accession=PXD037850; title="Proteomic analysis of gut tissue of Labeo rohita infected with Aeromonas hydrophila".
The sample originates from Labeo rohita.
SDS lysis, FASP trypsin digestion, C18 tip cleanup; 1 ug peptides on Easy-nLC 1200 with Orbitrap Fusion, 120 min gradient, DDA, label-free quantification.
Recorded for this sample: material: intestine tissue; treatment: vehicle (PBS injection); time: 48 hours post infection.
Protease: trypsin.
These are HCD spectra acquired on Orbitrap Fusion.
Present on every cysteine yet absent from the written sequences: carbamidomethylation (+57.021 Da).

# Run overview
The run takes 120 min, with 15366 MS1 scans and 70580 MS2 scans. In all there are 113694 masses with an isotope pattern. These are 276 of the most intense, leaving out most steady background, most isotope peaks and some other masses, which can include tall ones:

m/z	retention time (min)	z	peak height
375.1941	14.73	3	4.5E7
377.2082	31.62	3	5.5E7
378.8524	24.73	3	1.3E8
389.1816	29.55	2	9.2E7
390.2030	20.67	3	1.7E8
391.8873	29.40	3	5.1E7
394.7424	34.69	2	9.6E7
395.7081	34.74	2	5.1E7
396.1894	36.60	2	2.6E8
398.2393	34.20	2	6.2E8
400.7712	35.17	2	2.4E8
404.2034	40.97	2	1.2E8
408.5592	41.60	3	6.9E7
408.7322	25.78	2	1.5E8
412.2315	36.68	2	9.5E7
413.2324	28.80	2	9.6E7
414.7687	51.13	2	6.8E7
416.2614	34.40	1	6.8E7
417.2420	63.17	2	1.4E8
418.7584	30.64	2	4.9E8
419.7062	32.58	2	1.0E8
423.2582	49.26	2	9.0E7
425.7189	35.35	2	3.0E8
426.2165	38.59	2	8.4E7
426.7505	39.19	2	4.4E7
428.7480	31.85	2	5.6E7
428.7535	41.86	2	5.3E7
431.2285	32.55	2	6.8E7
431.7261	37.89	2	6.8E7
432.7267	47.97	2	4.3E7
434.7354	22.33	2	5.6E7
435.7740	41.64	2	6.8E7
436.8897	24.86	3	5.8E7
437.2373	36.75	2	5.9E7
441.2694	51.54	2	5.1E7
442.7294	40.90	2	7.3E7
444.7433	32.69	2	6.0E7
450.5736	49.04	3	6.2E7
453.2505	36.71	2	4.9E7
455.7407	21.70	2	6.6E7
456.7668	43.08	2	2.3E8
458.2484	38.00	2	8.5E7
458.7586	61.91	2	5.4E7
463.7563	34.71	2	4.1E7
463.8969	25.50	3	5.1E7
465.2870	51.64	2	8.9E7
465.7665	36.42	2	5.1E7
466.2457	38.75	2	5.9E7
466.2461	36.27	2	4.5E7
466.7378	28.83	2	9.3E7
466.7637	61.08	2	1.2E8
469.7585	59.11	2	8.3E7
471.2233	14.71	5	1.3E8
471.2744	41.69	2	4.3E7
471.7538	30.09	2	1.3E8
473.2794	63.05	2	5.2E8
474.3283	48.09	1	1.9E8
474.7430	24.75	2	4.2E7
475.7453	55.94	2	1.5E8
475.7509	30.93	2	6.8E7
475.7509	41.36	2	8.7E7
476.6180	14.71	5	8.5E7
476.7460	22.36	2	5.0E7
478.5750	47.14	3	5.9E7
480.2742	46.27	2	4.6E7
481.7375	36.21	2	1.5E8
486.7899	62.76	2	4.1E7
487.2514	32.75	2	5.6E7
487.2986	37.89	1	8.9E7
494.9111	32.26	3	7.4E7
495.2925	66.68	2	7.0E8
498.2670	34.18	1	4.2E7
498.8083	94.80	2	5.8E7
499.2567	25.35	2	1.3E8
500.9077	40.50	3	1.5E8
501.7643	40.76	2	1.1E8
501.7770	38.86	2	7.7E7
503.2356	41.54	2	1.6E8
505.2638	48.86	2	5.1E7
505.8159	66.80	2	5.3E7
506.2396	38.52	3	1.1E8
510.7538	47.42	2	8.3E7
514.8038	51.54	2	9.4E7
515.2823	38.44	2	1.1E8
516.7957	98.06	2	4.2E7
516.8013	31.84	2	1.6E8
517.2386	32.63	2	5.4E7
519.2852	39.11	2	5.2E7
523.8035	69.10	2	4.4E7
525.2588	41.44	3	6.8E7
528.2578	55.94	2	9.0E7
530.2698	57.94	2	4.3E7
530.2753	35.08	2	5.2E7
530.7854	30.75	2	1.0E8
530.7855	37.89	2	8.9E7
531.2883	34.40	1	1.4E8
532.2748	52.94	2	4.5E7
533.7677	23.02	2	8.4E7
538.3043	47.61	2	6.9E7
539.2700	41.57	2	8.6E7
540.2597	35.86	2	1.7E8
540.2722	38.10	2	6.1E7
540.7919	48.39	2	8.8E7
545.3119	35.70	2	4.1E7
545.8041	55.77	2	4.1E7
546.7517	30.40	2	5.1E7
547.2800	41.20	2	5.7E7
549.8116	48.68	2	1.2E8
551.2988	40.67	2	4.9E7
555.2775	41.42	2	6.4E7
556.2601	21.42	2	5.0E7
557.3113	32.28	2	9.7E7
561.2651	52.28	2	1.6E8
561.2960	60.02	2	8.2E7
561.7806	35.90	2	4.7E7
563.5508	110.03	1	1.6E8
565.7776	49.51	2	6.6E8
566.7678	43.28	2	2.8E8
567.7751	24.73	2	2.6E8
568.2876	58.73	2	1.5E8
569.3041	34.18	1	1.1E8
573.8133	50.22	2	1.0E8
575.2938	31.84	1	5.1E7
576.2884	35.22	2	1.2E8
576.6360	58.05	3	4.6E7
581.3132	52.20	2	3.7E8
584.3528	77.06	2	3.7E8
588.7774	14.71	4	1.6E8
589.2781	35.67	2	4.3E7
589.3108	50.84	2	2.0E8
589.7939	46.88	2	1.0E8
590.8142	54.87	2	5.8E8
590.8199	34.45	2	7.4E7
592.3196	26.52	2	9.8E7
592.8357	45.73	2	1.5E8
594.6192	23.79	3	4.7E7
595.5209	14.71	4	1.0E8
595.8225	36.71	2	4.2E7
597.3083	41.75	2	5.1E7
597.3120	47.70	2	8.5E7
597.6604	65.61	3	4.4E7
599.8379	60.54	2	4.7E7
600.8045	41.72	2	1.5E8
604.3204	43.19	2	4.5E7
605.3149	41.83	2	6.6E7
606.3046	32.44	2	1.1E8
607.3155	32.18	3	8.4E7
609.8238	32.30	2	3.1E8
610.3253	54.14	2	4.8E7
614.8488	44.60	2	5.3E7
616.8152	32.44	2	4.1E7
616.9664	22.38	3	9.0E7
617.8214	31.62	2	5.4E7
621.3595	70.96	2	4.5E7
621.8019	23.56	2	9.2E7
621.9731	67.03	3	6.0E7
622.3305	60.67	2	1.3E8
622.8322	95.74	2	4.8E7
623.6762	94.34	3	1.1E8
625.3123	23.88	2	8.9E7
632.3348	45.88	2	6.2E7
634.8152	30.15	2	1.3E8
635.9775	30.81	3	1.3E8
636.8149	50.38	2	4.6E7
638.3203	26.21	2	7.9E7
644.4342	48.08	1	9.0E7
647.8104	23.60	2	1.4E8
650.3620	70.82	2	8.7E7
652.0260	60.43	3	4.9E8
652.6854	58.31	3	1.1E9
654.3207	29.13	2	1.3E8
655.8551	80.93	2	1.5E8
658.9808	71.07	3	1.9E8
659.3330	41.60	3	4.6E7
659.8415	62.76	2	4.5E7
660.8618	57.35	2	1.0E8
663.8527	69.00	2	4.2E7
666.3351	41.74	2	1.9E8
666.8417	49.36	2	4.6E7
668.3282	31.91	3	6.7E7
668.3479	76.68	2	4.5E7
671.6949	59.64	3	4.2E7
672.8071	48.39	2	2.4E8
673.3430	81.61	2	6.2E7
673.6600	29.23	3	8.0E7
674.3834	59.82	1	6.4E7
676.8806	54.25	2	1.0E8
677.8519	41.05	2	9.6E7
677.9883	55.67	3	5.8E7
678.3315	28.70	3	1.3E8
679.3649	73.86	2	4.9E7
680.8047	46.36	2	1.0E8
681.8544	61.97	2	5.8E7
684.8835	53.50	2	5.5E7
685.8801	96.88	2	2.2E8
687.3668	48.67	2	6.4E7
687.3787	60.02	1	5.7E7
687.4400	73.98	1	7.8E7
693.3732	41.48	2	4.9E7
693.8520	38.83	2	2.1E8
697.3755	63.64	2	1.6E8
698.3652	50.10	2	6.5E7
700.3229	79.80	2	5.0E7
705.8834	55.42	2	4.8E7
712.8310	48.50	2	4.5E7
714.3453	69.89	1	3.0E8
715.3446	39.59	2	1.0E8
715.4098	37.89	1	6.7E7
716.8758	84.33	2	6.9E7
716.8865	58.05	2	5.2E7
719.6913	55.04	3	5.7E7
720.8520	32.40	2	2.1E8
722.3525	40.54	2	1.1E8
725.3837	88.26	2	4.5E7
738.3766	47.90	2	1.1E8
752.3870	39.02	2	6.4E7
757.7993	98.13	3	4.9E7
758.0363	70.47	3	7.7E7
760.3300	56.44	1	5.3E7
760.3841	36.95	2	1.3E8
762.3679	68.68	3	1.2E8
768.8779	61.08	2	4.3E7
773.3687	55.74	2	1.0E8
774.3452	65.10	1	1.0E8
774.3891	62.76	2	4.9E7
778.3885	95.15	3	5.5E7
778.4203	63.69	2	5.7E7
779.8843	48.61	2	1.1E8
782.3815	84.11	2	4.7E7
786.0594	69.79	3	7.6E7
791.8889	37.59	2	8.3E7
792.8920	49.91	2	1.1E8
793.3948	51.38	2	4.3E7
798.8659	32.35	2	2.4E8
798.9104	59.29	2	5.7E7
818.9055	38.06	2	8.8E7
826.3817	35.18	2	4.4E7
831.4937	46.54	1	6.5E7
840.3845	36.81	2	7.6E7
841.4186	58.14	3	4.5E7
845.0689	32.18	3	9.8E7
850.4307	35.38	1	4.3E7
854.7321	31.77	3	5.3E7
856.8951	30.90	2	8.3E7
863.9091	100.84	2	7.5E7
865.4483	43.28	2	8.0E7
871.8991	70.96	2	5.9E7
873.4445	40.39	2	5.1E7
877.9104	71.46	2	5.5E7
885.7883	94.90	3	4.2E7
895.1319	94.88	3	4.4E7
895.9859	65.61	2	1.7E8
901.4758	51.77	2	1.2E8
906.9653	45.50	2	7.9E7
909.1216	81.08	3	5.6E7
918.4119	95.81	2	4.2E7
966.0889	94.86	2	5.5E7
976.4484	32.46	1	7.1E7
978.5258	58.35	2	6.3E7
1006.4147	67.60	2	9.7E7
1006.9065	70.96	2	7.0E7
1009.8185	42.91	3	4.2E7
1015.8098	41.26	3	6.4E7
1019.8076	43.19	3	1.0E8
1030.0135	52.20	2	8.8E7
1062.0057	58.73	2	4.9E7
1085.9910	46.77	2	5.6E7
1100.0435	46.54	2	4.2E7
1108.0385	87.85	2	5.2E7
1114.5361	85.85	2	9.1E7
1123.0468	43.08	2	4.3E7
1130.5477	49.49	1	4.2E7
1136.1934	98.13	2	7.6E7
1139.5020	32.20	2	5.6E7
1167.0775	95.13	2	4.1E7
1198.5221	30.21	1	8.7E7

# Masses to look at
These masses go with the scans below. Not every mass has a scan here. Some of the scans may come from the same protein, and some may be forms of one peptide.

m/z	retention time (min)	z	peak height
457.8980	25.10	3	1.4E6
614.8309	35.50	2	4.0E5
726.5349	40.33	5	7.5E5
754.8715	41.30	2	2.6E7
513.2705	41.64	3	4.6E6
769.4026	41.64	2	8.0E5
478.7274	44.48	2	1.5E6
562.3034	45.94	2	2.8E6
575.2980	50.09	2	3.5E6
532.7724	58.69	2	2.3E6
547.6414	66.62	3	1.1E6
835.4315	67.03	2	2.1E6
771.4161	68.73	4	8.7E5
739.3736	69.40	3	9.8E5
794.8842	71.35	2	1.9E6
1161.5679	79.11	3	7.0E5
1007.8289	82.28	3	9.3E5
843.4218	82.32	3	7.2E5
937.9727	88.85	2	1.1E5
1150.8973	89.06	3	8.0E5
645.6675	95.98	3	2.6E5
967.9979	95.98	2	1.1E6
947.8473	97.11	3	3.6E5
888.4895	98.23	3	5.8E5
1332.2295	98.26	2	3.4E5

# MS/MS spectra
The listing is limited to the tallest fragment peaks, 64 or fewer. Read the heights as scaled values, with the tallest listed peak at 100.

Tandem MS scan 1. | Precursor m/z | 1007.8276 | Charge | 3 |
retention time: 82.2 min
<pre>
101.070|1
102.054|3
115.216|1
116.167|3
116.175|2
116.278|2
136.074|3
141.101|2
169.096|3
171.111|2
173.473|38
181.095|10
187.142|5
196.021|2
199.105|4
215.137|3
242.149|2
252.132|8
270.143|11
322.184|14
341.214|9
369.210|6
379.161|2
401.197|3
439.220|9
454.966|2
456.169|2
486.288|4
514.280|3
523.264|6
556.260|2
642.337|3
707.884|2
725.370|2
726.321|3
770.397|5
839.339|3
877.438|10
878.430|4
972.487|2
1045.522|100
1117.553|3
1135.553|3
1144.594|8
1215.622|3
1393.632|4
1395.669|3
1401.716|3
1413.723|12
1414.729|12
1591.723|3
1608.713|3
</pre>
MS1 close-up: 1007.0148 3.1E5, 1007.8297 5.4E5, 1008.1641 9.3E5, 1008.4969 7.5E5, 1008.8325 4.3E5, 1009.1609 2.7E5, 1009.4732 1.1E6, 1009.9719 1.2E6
Call: TLEGIQQTTYEESQPTAVPAPTEIDFR (prob. 99%)
Source protein: Fibronectin (ROHU_018088, A0A498NCX8)
Assignments:
ion	m/z
y_9	1045.52
y_2	322.18
y_13 M+1	1414.73
y_13	1413.72
int PTA	270.14
int PT-H2O	181.10
y_7	877.44
y_7(2+)	439.22
int PTA-H2O	252.13
y_10	1144.59
int PTAV	369.21
y_9(2+)	523.26
b_7	770.40
a_2	187.14
int PT	199.11
a_5	486.29
b_12	1393.63
y_11	1215.62
b_2	215.14
imm. E	102.05
b_14	1608.71
int PA	169.10
b_6	642.34
b_10-H2O	1117.55
imm. Y	136.07
b_5	514.28
b_4	401.20
b_10	1135.55
int GI	171.11
int IQ	242.15
b_9	972.49
int PTEID	556.26
int PA-CO	141.10
imm. Q	101.07

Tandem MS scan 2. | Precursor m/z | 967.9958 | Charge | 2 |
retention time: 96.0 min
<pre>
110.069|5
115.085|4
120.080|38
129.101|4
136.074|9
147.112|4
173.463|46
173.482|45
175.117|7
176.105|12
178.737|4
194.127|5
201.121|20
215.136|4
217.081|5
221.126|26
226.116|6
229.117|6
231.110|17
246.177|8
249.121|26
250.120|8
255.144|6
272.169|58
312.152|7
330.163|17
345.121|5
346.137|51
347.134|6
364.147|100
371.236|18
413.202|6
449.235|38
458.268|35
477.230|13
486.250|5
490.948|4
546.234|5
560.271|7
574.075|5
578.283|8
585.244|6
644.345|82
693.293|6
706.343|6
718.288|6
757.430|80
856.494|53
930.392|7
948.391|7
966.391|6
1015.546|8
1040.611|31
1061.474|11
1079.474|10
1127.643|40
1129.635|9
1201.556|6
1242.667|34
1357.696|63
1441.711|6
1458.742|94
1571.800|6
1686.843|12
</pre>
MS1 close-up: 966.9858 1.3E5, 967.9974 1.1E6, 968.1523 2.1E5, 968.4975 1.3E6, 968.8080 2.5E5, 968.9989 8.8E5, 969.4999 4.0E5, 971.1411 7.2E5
Call: FTDITDDSALVIWSVPR (prob. 99%)
Source protein: Fibronectin (ROHU_018088, A0A498NCX8)
Assignments:
ion	m/z
b_3	364.15
y_13	1458.74
y_5	644.35
y_6	757.43
y_12	1357.70
y_2	272.17
y_7	856.49
b_3-H2O	346.14
y_10	1127.64
a_4	449.24
imm. F	120.08
y_4	458.27
y_11	1242.67
y_9	1040.61
a_2	221.13
b_2	249.12
int DI-CO	201.12
y_3	371.24
int TDI	330.16
b_2-H2O	231.11
b_4	477.23
y_15	1686.84
b_10-H2O	1061.47
b_10	1079.47
b_5	578.28
b_9-H2O	948.39
y_1	175.12
b_5-H2O	560.27
int TDI-H2O	312.15
b_9	966.39
y_13-NH3	1441.71
int DI	229.12
y_2-NH3	255.14
int TD	217.08
int IT	215.14

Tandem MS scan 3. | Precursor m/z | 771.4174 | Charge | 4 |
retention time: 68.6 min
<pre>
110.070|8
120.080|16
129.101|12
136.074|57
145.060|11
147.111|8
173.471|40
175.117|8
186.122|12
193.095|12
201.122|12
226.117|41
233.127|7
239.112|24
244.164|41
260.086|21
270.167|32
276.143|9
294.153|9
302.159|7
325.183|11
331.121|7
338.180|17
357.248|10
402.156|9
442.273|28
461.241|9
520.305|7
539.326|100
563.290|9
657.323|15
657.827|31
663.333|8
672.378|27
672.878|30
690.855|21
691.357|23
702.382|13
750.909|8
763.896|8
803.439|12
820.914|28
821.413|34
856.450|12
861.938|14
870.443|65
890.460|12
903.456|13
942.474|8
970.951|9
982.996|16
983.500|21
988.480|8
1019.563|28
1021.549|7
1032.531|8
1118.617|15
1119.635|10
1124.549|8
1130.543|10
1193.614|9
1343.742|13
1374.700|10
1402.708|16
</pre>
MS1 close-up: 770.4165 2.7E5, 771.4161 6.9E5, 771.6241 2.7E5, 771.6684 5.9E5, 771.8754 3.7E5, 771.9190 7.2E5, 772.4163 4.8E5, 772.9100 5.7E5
Call: HTVPQPNQPRPQPYVPQVGETLVYIPK (prob. 99%)
Source protein: Fibronectin (ROHU_018088, A0A498NCX8)
Assignments:
ion	m/z
b_15(2+)	870.44
imm. Y	136.07
y_2	244.16
b_14(2+) M+1	821.41
y_12(2+) M+1	672.88
b_14(2+)	820.91
y_9	1019.56
y_12(2+)	672.38
b_2	239.11
b_12(2+) M+1	691.36
b_12(2+)	690.86
b_17(2+) M+1	983.50
b_3	338.18
b_17(2+)	983.00
y_10	1118.62
b_15-NH3(2+)	861.94
y_12	1343.74
y_1-H2O	129.10
y_14(2+)	803.44
int VPQ	325.18
y_3	357.25
b_5	563.29
b_18(2+)	1032.53
y_1	147.11
imm. H	110.07
y_4	520.31

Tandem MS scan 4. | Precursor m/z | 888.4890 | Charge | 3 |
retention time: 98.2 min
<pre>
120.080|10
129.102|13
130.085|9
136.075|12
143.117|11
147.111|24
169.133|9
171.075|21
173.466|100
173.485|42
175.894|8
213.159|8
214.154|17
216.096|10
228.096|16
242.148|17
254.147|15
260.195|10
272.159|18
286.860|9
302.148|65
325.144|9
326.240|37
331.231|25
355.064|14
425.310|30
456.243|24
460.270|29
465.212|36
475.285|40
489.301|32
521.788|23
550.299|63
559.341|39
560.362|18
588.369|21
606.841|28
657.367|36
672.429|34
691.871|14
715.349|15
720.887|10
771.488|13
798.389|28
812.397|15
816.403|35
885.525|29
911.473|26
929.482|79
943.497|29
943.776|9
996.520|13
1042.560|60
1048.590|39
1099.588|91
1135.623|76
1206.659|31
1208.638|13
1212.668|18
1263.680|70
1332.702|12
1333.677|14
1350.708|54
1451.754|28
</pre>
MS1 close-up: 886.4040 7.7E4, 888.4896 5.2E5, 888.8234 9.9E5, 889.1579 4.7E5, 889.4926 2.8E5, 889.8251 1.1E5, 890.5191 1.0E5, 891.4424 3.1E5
Call: VPGTTTSATLIGLTSGASYNVIVEALK (prob. 95%)
Source protein: Fibronectin (ROHU_018088, A0A498NCX8)
Assignments:
ion	m/z
b_12	1099.59
b_10	929.48
y_10	1135.62
y_12	1263.68
b_11	1042.56
y_13	1350.71
y_5	559.34
y_9	1048.59
b_9	816.40
y_6	672.43
y_11	1206.66
y_8	885.53
y_4	460.27
y_14	1451.75
b_9-H2O	798.39
b_10-H2O	911.47
y_3	331.23
y_1	147.11
b_5	456.24
int GLT	272.16
b_13	1212.67
b_8	715.35
b_3	254.15
y_13-NH3	1333.68
y_7	771.49
y_1-H2O	129.10
y_13-H2O	1332.70
imm. Y	136.08
y_2	260.20
int SGA	216.10
a_2	169.13
y_1-NH3	130.09
int VI	213.16

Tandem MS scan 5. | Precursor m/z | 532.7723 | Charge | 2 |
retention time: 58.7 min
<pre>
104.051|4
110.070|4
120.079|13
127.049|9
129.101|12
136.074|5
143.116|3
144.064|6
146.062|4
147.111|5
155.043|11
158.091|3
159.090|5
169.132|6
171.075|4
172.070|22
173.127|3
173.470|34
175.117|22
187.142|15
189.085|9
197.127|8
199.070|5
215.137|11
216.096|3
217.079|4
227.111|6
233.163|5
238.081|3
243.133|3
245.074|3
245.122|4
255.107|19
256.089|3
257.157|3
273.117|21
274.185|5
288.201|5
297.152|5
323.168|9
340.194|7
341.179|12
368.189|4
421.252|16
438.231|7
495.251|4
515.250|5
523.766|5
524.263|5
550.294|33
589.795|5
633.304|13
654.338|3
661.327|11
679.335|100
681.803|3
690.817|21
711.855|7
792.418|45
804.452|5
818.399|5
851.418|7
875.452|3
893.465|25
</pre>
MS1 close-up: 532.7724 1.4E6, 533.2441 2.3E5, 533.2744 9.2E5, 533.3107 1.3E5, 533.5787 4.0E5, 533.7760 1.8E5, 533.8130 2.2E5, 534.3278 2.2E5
Call: GNTLEEFVR (prob. 99%)
Source protein: Fibronectin (ROHU_018088, A0A498NCX8)
Assignments:
ion	m/z
y_5	679.34
y_6	792.42
y_4	550.29
y_7	893.47
b_2	172.07
y_1	175.12
b_3	273.12
b_3-H2O	255.11
y_3	421.25
int TL-CO	187.14
imm. F	120.08
int TL	215.14
b_2-NH3	155.04
y_5-H2O	661.33
int TL-H2O	197.13
y_7-H2O(2+)	438.23
y_2	274.19
parent-H2O(2+) M+1	524.26
parent-H2O(2+)	523.77
y_8-H2O(2+)	495.25
b_4-H2O	368.19
a_3	245.12
y_7-H2O	875.45
int NT	216.10
y_2-NH3	257.16
b_3-NH3	256.09
int LE	243.13
y_1-NH3	158.09

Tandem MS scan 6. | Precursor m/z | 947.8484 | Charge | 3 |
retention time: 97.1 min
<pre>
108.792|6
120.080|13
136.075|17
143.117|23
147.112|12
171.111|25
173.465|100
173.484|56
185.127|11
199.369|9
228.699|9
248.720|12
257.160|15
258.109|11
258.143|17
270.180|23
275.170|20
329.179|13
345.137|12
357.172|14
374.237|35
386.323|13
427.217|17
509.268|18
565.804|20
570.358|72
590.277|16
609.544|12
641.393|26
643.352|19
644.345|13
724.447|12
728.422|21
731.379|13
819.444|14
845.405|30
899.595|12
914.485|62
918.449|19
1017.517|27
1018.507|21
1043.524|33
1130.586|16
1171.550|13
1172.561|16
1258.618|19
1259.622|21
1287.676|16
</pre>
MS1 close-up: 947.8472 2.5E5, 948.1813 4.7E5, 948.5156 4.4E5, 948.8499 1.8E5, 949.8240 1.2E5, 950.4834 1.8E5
Call: GLVPTVEYTINVIALSQEGESAPVVQK (prob. 90%)
Source protein: Fibronectin (ROHU_018088, A0A498NCX8)
Assignments:
ion	m/z
y_5	570.36
y_9	914.49
y_3	374.24
y_10	1043.52
y_6	641.39
b_2	171.11
a_2	143.12
b_3	270.18
y_7	728.42
y_12 M+1	1259.62
y_2	275.17
y_12	1258.62
int PTVE	427.22
imm. Y	136.08
y_2-NH3	258.14
int PTVEY	590.28
y_2-H2O	257.16
y_16-NH3(2+)	819.44
int TIN	329.18
y_1	147.11
int SQE	345.14

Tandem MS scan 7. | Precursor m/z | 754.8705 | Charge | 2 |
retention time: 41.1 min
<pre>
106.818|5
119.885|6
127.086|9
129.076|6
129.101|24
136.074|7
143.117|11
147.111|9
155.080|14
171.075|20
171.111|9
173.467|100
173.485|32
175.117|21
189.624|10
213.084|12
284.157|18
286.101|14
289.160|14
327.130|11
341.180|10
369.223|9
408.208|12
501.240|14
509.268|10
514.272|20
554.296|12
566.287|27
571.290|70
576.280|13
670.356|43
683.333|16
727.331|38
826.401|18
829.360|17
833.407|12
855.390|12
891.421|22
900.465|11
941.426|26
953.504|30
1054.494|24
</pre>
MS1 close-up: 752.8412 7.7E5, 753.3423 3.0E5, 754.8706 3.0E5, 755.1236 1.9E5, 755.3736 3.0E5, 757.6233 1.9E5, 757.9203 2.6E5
Call: GGPDKLDVPEPDNR (prob. 99%)
Source protein: Fibronectin (ROHU_018088, A0A498NCX8)
Assignments:
ion	m/z
y_6	727.33
y_8	941.43
y_1	175.12
y_7	826.40
b_7	683.33
y_4	501.24
y_2	289.16
b_4	327.13

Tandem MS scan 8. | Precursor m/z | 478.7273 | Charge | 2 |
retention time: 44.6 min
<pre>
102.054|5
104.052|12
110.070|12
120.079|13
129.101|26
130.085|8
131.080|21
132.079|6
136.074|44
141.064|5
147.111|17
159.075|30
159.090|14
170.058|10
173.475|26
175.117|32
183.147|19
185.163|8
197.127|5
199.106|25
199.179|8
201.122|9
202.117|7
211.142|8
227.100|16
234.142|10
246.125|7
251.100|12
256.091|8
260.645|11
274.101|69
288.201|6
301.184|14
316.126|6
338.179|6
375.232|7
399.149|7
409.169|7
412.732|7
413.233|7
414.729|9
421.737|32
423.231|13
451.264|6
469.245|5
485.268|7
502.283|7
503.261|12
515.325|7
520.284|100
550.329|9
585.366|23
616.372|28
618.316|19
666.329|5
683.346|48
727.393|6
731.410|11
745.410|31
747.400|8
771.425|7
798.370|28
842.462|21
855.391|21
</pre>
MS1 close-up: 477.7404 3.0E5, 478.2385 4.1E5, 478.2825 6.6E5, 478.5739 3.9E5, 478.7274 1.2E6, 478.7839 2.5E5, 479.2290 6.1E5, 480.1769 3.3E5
Call: TGDYPTFR (prob. 99%)
Source protein: Fibronectin (ROHU_018088, A0A498NCX8)
Assignments:
ion	m/z
y_4	520.28
b_3	274.10
y_5	683.35
imm. Y	136.07
y_1	175.12
b_2	159.08
y_6	798.37
int PT	199.11
a_2	131.08
y_7	855.39
imm. F	120.08
y_3	423.23
y_4-NH3	503.26
y_4(2+)	260.65
b_3-H2O	256.09
b_2-H2O	141.06
Probable co-eluting peptide: LPETQLVR (2+), giving b_2 211.14, y_4 515.33, y_5 616.37, y_6 745.41, y_7 842.46

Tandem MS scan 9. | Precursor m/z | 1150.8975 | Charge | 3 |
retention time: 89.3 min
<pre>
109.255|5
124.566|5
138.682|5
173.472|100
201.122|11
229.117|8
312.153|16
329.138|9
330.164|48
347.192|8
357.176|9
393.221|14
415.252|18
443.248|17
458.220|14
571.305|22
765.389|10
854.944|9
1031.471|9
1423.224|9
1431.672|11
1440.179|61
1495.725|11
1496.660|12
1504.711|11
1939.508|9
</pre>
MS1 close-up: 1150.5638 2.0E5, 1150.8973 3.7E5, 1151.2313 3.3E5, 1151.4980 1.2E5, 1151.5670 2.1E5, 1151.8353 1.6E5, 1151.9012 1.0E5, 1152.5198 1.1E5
Call: LTDLQPDTEYLVTLHSEQGNTLSEGVTDAFR via the M+1 peak (prob. 60%)
Source protein: Fibronectin (ROHU_018088, A0A498NCX8), if the peptide is right
Assignments:
ion	m/z
y_26(2+)	1440.18
b_3	330.16
b_5	571.31
a_4	415.25
b_4	443.25
b_3-H2O	312.15
y_3	393.22
int TDLQ	458.22
y_26-NH3(2+)	1431.67
int VT	201.12
y_7	765.39
int DLQ	357.18
int DL	229.12

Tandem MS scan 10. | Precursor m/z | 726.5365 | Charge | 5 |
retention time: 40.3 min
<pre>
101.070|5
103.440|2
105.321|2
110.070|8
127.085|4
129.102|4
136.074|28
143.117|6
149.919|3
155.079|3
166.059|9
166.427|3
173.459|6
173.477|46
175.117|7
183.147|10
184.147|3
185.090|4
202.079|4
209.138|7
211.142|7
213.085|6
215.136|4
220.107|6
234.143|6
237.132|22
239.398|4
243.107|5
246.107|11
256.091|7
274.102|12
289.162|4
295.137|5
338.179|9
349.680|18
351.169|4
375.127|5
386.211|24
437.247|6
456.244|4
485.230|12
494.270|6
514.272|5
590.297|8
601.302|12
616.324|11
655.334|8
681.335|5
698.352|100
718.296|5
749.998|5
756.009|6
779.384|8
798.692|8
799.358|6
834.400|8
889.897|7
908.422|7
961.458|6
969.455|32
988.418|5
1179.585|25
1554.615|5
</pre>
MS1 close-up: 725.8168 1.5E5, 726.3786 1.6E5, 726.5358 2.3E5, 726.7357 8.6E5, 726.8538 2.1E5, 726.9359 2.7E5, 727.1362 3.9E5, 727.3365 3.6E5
Call: VHTVGPTGPDSPDAHGQHVEYTEYNNQPSQPNR (prob. 90%)
Source protein: Fibronectin (ROHU_018088, A0A498NCX8)
Assignments:
ion	m/z
y_6	698.35
imm. Y	136.07
y_3	386.21
b_2	237.13
y_6(2+)	349.68
y_5	601.30
b_3	338.18
imm. H	110.07
a_2	209.14
y_1	175.12
b_10	961.46
b_5	494.27
int PD	213.09
b_4	437.25
y_4	514.27
imm. Q	101.07
int NQ	243.11
int GP-CO	127.09
int SP	185.09
y_2	289.16
int GP	155.08

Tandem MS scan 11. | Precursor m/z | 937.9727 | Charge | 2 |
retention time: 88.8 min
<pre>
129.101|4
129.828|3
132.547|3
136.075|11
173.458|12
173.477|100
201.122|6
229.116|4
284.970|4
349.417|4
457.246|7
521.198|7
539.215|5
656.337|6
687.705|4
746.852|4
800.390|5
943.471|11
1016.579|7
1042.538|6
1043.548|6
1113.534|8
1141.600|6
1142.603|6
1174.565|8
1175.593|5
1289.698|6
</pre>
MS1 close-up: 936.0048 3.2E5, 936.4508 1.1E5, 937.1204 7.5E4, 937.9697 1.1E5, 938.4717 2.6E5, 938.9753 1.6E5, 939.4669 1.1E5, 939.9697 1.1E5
Call: DISPSSFVVTWQAPNAR (prob. 90%)
Source protein: Fibronectin (ROHU_018088, A0A498NCX8)
Assignments:
ion	m/z
y_8	943.47
y_4	457.25
y_9 M+1	1043.55
a_2	201.12
y_10 M+1	1142.60
y_9	1042.54
y_6	656.34
y_10	1141.60
b_2	229.12

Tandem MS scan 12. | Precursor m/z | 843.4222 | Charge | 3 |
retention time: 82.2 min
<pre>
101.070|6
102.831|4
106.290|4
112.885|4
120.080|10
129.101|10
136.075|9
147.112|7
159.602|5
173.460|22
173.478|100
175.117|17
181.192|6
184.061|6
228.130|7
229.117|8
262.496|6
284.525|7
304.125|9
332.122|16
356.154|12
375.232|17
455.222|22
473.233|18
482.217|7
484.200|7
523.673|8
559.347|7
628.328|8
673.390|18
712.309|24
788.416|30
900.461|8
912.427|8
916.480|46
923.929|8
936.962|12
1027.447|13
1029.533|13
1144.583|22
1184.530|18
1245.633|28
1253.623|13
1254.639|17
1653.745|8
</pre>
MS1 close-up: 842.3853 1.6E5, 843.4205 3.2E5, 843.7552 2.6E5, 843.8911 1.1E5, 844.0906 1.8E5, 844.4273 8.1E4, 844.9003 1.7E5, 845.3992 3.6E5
Call: TAGGSVPSPSDLDVTDIQDNALTVR (prob. 90%)
Source protein: Fibronectin (ROHU_018088, A0A498NCX8)
Assignments:
ion	m/z
y_8	916.48
y_7	788.42
y_11	1245.63
y_10	1144.58
b_6-H2O	455.22
b_13	1184.53
y_6	673.39
b_6	473.23
y_3	375.23
y_1	175.12
b_5-H2O	356.15
int PSPSD	484.20
y_5	559.35
imm. Q	101.07

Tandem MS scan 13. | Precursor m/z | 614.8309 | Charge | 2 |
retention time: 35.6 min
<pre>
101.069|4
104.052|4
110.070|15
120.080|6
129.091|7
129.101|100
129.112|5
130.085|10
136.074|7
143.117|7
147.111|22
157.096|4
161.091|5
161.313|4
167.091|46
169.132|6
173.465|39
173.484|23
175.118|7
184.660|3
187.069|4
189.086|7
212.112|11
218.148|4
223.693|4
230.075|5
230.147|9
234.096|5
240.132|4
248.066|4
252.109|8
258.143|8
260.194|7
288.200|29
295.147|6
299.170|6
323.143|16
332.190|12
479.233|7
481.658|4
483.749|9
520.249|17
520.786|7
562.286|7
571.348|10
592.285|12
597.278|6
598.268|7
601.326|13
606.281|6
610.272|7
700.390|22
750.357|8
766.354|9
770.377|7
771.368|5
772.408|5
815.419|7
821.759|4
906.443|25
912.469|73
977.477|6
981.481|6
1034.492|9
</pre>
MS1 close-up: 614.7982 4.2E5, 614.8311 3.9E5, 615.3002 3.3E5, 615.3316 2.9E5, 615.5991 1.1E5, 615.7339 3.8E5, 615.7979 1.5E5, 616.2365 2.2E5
Call: STKPDVPTDLR (prob. 99%)
Source protein: Fibronectin (ROHU_018088, A0A498NCX8)
Assignments:
ion	m/z
y_8	912.47
y_2	288.20
y_6	700.39
y_5	601.33
y_1	175.12
y_7	815.42
b_2	189.09
y_9(2+)	520.79
b_3-H2O	299.17
a_2	161.09
imm. R	129.11

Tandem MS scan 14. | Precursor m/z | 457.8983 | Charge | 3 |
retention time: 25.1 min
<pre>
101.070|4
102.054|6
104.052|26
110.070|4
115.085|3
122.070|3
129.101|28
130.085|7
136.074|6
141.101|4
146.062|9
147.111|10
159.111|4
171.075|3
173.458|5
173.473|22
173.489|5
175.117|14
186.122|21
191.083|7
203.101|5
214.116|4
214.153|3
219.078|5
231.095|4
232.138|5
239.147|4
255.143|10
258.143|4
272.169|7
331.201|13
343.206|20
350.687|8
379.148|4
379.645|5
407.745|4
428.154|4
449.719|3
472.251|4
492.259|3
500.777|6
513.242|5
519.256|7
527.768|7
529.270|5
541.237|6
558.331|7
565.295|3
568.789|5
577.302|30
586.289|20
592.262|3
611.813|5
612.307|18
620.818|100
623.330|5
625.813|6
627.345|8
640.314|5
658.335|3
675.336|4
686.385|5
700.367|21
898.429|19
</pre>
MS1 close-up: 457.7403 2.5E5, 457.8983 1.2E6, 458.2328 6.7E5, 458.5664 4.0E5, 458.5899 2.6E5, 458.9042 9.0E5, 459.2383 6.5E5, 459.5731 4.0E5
Call: MSVRPSQGGEAPR (prob. 99%)
Source protein: Fibronectin (ROHU_018088, A0A498NCX8)
Assignments:
ion	m/z
y_12(2+)	620.82
y_11(2+)	577.30
imm. M	104.05
y_6	586.29
y_3	343.21
y_9	898.43
y_12-NH3(2+)	612.31
y_1	175.12
y_2-NH3	255.14
y_10(2+)	527.77
a_2	191.08
y_2	272.17
y_10-NH3(2+)	519.26
imm. E	102.05
b_6-H2O	640.31
y_5	529.27
b_2	219.08
y_12-H2O(2+)	611.81
y_11-NH3(2+)	568.79
y_4	472.25
imm. Q	101.07
y_9(2+)	449.72
b_6	658.34

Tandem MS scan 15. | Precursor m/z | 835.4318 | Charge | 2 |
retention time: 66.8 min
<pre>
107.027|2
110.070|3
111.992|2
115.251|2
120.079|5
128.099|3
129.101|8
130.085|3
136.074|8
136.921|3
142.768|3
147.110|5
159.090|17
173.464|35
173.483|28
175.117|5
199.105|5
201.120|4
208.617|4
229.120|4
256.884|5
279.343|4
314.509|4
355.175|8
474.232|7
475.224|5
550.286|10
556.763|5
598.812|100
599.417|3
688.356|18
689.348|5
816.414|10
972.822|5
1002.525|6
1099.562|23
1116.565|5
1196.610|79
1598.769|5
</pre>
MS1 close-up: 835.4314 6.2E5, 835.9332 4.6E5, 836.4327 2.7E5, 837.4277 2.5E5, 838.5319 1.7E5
Call: VSWTPPSVQPSEISR (prob. 90%)
Source protein: Fibronectin (ROHU_018088, A0A498NCX8)
Assignments:
ion	m/z
y_11(2+)	598.81
y_11	1196.61
y_10	1099.56
y_6	688.36
imm. W	159.09
y_7	816.41
y_10(2+)	550.29
b_3-H2O	355.18
b_4	474.23
y_1	175.12
int TP	199.11
int IS	201.12

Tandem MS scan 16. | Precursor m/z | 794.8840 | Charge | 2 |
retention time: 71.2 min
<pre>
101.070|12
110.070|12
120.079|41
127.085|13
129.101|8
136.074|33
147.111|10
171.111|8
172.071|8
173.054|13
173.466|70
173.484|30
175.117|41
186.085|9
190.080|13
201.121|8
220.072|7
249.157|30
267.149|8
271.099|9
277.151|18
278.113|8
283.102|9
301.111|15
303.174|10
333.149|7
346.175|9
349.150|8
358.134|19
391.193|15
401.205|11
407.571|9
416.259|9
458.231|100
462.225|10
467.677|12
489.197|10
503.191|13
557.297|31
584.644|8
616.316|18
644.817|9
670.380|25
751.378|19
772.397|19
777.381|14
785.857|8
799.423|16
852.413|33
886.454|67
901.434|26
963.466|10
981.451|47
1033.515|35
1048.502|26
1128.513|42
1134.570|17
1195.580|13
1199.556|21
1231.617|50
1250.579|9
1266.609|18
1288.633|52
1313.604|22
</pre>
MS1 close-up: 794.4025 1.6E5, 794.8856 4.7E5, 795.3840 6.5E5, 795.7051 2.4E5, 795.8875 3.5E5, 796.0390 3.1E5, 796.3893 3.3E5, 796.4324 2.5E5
Call: DGQGPTFSELVGPER (prob. 99%)
Source protein: Fibronectin (ROHU_018088, A0A498NCX8)
Assignments:
ion	m/z
y_4	458.23
y_8	886.45
y_12	1288.63
y_11	1231.62
imm. F	120.08
y_1	175.12
y_9	1033.52
y_5	557.30
y_6	670.38
b_4	358.13
y_11(2+)	616.32
y_10	1134.57
y_7	799.42
b_3	301.11
b_2	173.05
imm. Q	101.07
y_3	401.21
int GQ	186.09
int PTF	346.18
y_12(2+)	644.82
b_3-H2O	283.10
Probable co-eluting peptide: IYNAFETTAEQFR (2+), giving b_2 277.15, b_3 391.19, y_7 852.41, y_8 981.45, y_9 1128.51, y_10 1199.56, y_11 1313.60

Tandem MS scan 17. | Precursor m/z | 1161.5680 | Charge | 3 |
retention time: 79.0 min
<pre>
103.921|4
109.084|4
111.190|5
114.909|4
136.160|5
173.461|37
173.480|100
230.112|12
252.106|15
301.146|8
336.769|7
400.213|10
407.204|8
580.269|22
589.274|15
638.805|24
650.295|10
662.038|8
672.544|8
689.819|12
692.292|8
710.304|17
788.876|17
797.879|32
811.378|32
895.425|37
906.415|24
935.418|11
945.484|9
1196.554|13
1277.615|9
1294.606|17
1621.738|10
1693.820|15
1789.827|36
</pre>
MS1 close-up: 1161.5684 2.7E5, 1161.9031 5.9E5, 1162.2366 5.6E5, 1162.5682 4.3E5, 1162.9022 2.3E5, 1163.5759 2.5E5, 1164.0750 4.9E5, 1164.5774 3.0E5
Call: NHLESEPVSTTVTQAVPAPTNLNFGEVGADTMR (prob. 90%)
Source protein: Fibronectin (ROHU_018088, A0A498NCX8)
Assignments:
ion	m/z
y_17(2+)	895.43
y_17	1789.83
y_15(2+)	811.38
b_15(2+)	797.88
b_8	906.42
b_12-H2O(2+)	638.81
b_15-H2O(2+)	788.88
b_6	710.30
b_12	1294.61
b_11-H2O(2+)	589.27
b_16	1693.82
b_2	252.11
int TQ	230.11
b_13-NH3(2+)	689.82
y_9	935.42
y_15	1621.74
y_6	650.30
int VTQA	400.21
b_12-NH3	1277.62
int TQA	301.15
b_6-H2O	692.29
y_3	407.20

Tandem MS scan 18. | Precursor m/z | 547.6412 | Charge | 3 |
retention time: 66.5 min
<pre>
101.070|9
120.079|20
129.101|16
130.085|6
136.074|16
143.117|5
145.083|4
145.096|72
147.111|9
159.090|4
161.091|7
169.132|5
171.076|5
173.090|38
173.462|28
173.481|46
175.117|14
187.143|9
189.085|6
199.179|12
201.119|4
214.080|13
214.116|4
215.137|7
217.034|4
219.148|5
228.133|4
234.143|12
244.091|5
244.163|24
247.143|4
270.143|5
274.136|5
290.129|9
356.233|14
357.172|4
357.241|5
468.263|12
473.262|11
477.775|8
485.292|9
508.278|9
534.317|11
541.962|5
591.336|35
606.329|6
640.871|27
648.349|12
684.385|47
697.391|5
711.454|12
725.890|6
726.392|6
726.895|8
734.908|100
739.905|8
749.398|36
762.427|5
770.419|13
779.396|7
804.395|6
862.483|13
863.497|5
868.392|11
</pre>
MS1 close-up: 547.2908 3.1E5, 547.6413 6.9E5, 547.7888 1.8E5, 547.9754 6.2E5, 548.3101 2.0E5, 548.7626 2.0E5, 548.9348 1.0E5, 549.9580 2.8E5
Call: TATSVNIQDLLPGRR (prob. 99%)
Source protein: Fibronectin (ROHU_018088, A0A498NCX8)
Assignments:
ion	m/z
y_13(2+)	734.91
a_2	145.10
y_12(2+)	684.39
b_2	173.09
y_10(2+)	591.34
y_11(2+)	640.87
y_6(2+)	356.23
y_1	175.12
y_14(2+)	770.42
y_4-NH3	468.26
y_6	711.45
y_9(2+)	534.32
imm. Q	101.07
y_4	485.29
y_8(2+)	477.78
y_13-NH3(2+) M+1	726.90
int TS-CO	161.09
y_13-NH3(2+)	726.39
int TS	189.09
parent-NH3(3+)	541.96
int QD	244.09
int TS-H2O	171.08
b_3	274.14
int NI	228.13
int IQD	357.17
int VN	214.12

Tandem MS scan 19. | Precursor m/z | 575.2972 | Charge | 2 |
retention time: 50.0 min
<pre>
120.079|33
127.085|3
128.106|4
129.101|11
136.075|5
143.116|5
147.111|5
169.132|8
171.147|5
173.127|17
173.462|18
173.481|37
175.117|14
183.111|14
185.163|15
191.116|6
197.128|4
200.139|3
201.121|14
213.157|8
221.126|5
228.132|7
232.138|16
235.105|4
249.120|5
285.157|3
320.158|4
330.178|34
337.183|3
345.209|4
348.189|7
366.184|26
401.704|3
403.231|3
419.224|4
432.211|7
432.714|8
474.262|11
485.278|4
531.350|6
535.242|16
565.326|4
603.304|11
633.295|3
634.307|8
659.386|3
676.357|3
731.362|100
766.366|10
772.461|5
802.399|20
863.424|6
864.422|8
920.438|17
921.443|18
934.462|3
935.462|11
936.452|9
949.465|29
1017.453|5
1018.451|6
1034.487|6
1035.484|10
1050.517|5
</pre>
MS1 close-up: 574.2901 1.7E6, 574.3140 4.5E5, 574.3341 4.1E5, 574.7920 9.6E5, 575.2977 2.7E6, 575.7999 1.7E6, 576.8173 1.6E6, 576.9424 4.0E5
Call: VTFAPVSTDGR (prob. 99%)
Source protein: Fibronectin (ROHU_018088, A0A498NCX8)
Assignments:
ion	m/z
y_7	731.36
b_3-H2O	330.18
imm. F	120.08
y_9	949.47
y_7(2+)	366.18
y_8	802.40
a_2	173.13
y_2	232.14
y_5	535.24
b_2-H2O	183.11
b_2	201.12
y_1	175.12
int PV-CO	169.13
y_6	634.31
b_3	348.19
int TF	249.12
int TF-CO	221.13
y_10	1050.52
int PV	197.13
b_4	419.22
int TFA	320.16
y_8(2+)	401.70

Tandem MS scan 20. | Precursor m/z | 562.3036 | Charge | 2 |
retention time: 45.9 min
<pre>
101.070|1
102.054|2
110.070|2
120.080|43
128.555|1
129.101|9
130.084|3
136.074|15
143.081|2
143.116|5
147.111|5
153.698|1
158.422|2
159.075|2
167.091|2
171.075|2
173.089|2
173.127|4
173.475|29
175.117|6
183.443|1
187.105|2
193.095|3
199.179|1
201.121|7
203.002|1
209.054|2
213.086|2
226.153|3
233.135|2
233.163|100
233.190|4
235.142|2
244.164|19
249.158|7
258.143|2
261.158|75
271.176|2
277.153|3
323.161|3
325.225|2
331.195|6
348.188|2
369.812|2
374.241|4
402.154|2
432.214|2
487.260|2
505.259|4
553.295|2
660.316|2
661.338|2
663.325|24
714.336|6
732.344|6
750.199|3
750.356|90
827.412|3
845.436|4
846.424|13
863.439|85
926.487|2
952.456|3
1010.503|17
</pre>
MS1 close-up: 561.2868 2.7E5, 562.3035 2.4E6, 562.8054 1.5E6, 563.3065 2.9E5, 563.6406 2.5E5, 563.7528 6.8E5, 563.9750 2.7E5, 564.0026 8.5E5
Call: LFISTGSSSPK (prob. 99%)
Source protein: Fibronectin (ROHU_018088, A0A498NCX8)
Assignments:
ion	m/z
a_2	233.16
y_8	750.36
y_9	863.44
b_2	261.16
imm. F	120.08
y_7	663.33
y_2	244.16
y_10	1010.50
y_1-H2O	129.10
int IS	201.12
y_8-H2O	732.34
y_3	331.20
y_1	147.11
int IS-CO	173.13
y_5	505.26
b_3	374.24
y_9-H2O	845.44
y_7-H2O(2+)	323.16
y_2-H2O	226.15
y_1-NH3	130.08
int FIS	348.19
parent-H2O(2+)	553.30
int TG	159.08

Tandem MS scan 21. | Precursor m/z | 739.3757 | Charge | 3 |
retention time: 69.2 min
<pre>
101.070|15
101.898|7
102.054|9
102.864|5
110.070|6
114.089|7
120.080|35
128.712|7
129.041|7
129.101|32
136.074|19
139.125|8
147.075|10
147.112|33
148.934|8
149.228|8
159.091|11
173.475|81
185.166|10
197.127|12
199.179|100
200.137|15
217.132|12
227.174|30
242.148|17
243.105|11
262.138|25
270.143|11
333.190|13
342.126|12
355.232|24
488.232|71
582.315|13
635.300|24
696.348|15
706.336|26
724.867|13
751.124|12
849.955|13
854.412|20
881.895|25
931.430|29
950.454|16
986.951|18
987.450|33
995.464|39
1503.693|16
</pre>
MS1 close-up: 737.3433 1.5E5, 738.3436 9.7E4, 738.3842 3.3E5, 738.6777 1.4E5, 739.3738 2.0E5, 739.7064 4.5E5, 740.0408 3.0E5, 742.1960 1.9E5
Call: IIQVSERPGDGNPFAFPEDK (prob. 90%)
Source protein: Fibronectin (ROHU_018088, A0A498NCX8)
Assignments:
ion	m/z
a_2	199.18
y_4	488.23
y_18(2+)	995.46
imm. F	120.08
y_18-NH3(2+) M+1	987.45
y_1	147.11
y_1-H2O	129.10
b_2	227.17
y_17(2+)	931.43
y_6	706.34
y_16(2+)	881.90
y_2	262.14
b_3	355.23
y_5	635.30
y_18-NH3(2+)	986.95
int IQ	242.15
y_8	950.45
imm. Q	101.07
int PED	342.13
imm. E	102.05

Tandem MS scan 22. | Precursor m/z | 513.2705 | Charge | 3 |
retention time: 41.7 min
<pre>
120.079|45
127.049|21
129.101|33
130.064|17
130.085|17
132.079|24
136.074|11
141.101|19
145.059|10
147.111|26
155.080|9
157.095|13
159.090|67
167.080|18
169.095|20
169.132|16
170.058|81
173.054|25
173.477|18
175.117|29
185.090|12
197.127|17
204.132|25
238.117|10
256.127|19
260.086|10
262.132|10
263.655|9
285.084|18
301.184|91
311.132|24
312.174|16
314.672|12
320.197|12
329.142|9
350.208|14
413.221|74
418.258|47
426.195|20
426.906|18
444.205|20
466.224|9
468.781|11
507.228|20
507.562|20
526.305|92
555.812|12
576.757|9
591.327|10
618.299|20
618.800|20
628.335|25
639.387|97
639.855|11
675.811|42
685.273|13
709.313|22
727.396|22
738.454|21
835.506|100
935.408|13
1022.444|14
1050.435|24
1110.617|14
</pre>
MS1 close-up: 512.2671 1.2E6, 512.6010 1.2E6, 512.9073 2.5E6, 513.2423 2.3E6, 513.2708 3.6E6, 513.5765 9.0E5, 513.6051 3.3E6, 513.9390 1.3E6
Call: GDSPASSTPVIITHR (prob. 99%)
Source protein: Fibronectin (ROHU_018088, A0A498NCX8)
Assignments:
ion	m/z
y_7	835.51
y_5	639.39
y_4	526.31
y_3	413.22
y_7(2+)	418.26
y_1	175.12
b_2	173.05
y_6	738.45
int PASST	444.21
int SPA	256.13
y_12(3+)	426.91
y_2	312.17
y_10	1110.62
b_8-H2O	685.27
y_10(2+)	555.81
y_5(2+)	320.20
y_8(2+)	468.78
y_12(2+)	639.86
a_2	145.06
y_11(2+)	591.33
b_3	260.09
int SPA-H2O	238.12
y_4(2+)	263.66

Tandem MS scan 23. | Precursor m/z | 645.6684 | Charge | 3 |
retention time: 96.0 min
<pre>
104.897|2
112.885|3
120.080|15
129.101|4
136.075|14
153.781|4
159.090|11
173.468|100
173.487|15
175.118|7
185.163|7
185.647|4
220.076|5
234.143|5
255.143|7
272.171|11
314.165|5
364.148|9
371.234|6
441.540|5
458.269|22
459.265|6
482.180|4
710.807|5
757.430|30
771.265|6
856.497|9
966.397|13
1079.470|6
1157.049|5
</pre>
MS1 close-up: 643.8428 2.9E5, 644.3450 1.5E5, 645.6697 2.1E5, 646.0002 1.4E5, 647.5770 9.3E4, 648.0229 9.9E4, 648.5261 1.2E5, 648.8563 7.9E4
The same neutral mass as scan 2, at another charge and at about the same time. Recurring here: that scan's b_3, b_9, y_1, y_2, y_3, y_4, y_6 and y_7.
Call: FTDITDDSALVIWSVPR (prob. 99%)
Source protein: Fibronectin (ROHU_018088, A0A498NCX8)
Assignments:
ion	m/z
y_6	757.43
y_4	458.27
imm. F	120.08
b_9	966.40
y_2	272.17
imm. W	159.09
b_3	364.15
y_7	856.50
y_1	175.12
y_2-NH3	255.14
y_3	371.23
y_5-NH3(2+)	314.17

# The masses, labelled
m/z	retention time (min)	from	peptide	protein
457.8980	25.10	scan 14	MSVRPSQGGEAPR	Fibronectin (A0A498NCX8)
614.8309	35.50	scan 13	STKPDVPTDLR	Fibronectin (A0A498NCX8)
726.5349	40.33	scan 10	VHTVGPTGPDSPDAHGQHVEYTEYNNQPSQPNR	Fibronectin (A0A498NCX8)
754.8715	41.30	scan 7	GGPDKLDVPEPDNR	Fibronectin (A0A498NCX8)
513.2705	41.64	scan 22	GDSPASSTPVIITHR	Fibronectin (A0A498NCX8)
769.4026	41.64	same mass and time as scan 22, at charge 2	GDSPASSTPVIITHR	Fibronectin (A0A498NCX8)
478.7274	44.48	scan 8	TGDYPTFR	Fibronectin (A0A498NCX8)
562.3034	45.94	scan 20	LFISTGSSSPK	Fibronectin (A0A498NCX8)
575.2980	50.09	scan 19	VTFAPVSTDGR	Fibronectin (A0A498NCX8)
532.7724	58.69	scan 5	GNTLEEFVR	Fibronectin (A0A498NCX8)
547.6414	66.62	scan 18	TATSVNIQDLLPGRR	Fibronectin (A0A498NCX8)
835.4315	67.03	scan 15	VSWTPPSVQPSEISR	Fibronectin (A0A498NCX8)
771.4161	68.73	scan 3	HTVPQPNQPRPQPYVPQVGETLVYIPK	Fibronectin (A0A498NCX8)
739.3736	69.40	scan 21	IIQVSERPGDGNPFAFPEDK	Fibronectin (A0A498NCX8)
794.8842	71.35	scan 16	DGQGPTFSELVGPER	Fibronectin (A0A498NCX8)
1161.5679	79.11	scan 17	NHLESEPVSTTVTQAVPAPTNLNFGEVGADTMR	Fibronectin (A0A498NCX8)
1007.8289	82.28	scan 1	TLEGIQQTTYEESQPTAVPAPTEIDFR	Fibronectin (A0A498NCX8)
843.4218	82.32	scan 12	TAGGSVPSPSDLDVTDIQDNALTVR	Fibronectin (A0A498NCX8)
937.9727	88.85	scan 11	DISPSSFVVTWQAPNAR	Fibronectin (A0A498NCX8)
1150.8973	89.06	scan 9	LTDLQPDTEYLVTLHSEQGNTLSEGVTDAFR via the M+1 peak (uncertain)	Fibronectin (A0A498NCX8), if the peptide is right
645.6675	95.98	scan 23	FTDITDDSALVIWSVPR	Fibronectin (A0A498NCX8)
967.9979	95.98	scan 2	FTDITDDSALVIWSVPR	Fibronectin (A0A498NCX8)
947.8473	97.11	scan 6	GLVPTVEYTINVIALSQEGESAPVVQK	Fibronectin (A0A498NCX8)
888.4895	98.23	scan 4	VPGTTTSATLIGLTSGASYNVIVEALK	Fibronectin (A0A498NCX8)
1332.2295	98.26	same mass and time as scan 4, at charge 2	VPGTTTSATLIGLTSGASYNVIVEALK	Fibronectin (A0A498NCX8)

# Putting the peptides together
- Scans 1, 2, 3, 4, 5, 6, 7, 8, 10, 11, 12, 13, 14, 15, 16, 17, 18, 19, 20, 21, 22 and 23: 21 peptides of Fibronectin (ROHU_018088, A0A498NCX8). These scans cover residues 722-736, 904-914, 961-988, 996-1006, 1083-1095, 1155-1163, 1189-1236, 1463-1502, 1521-1535, 1542-1568, 1656-1699, 1804-1811, 1960-2006, 2014-2040, 2051-2070 and 2113-2139 of its 2343 residues. Scan 9 may belong here too.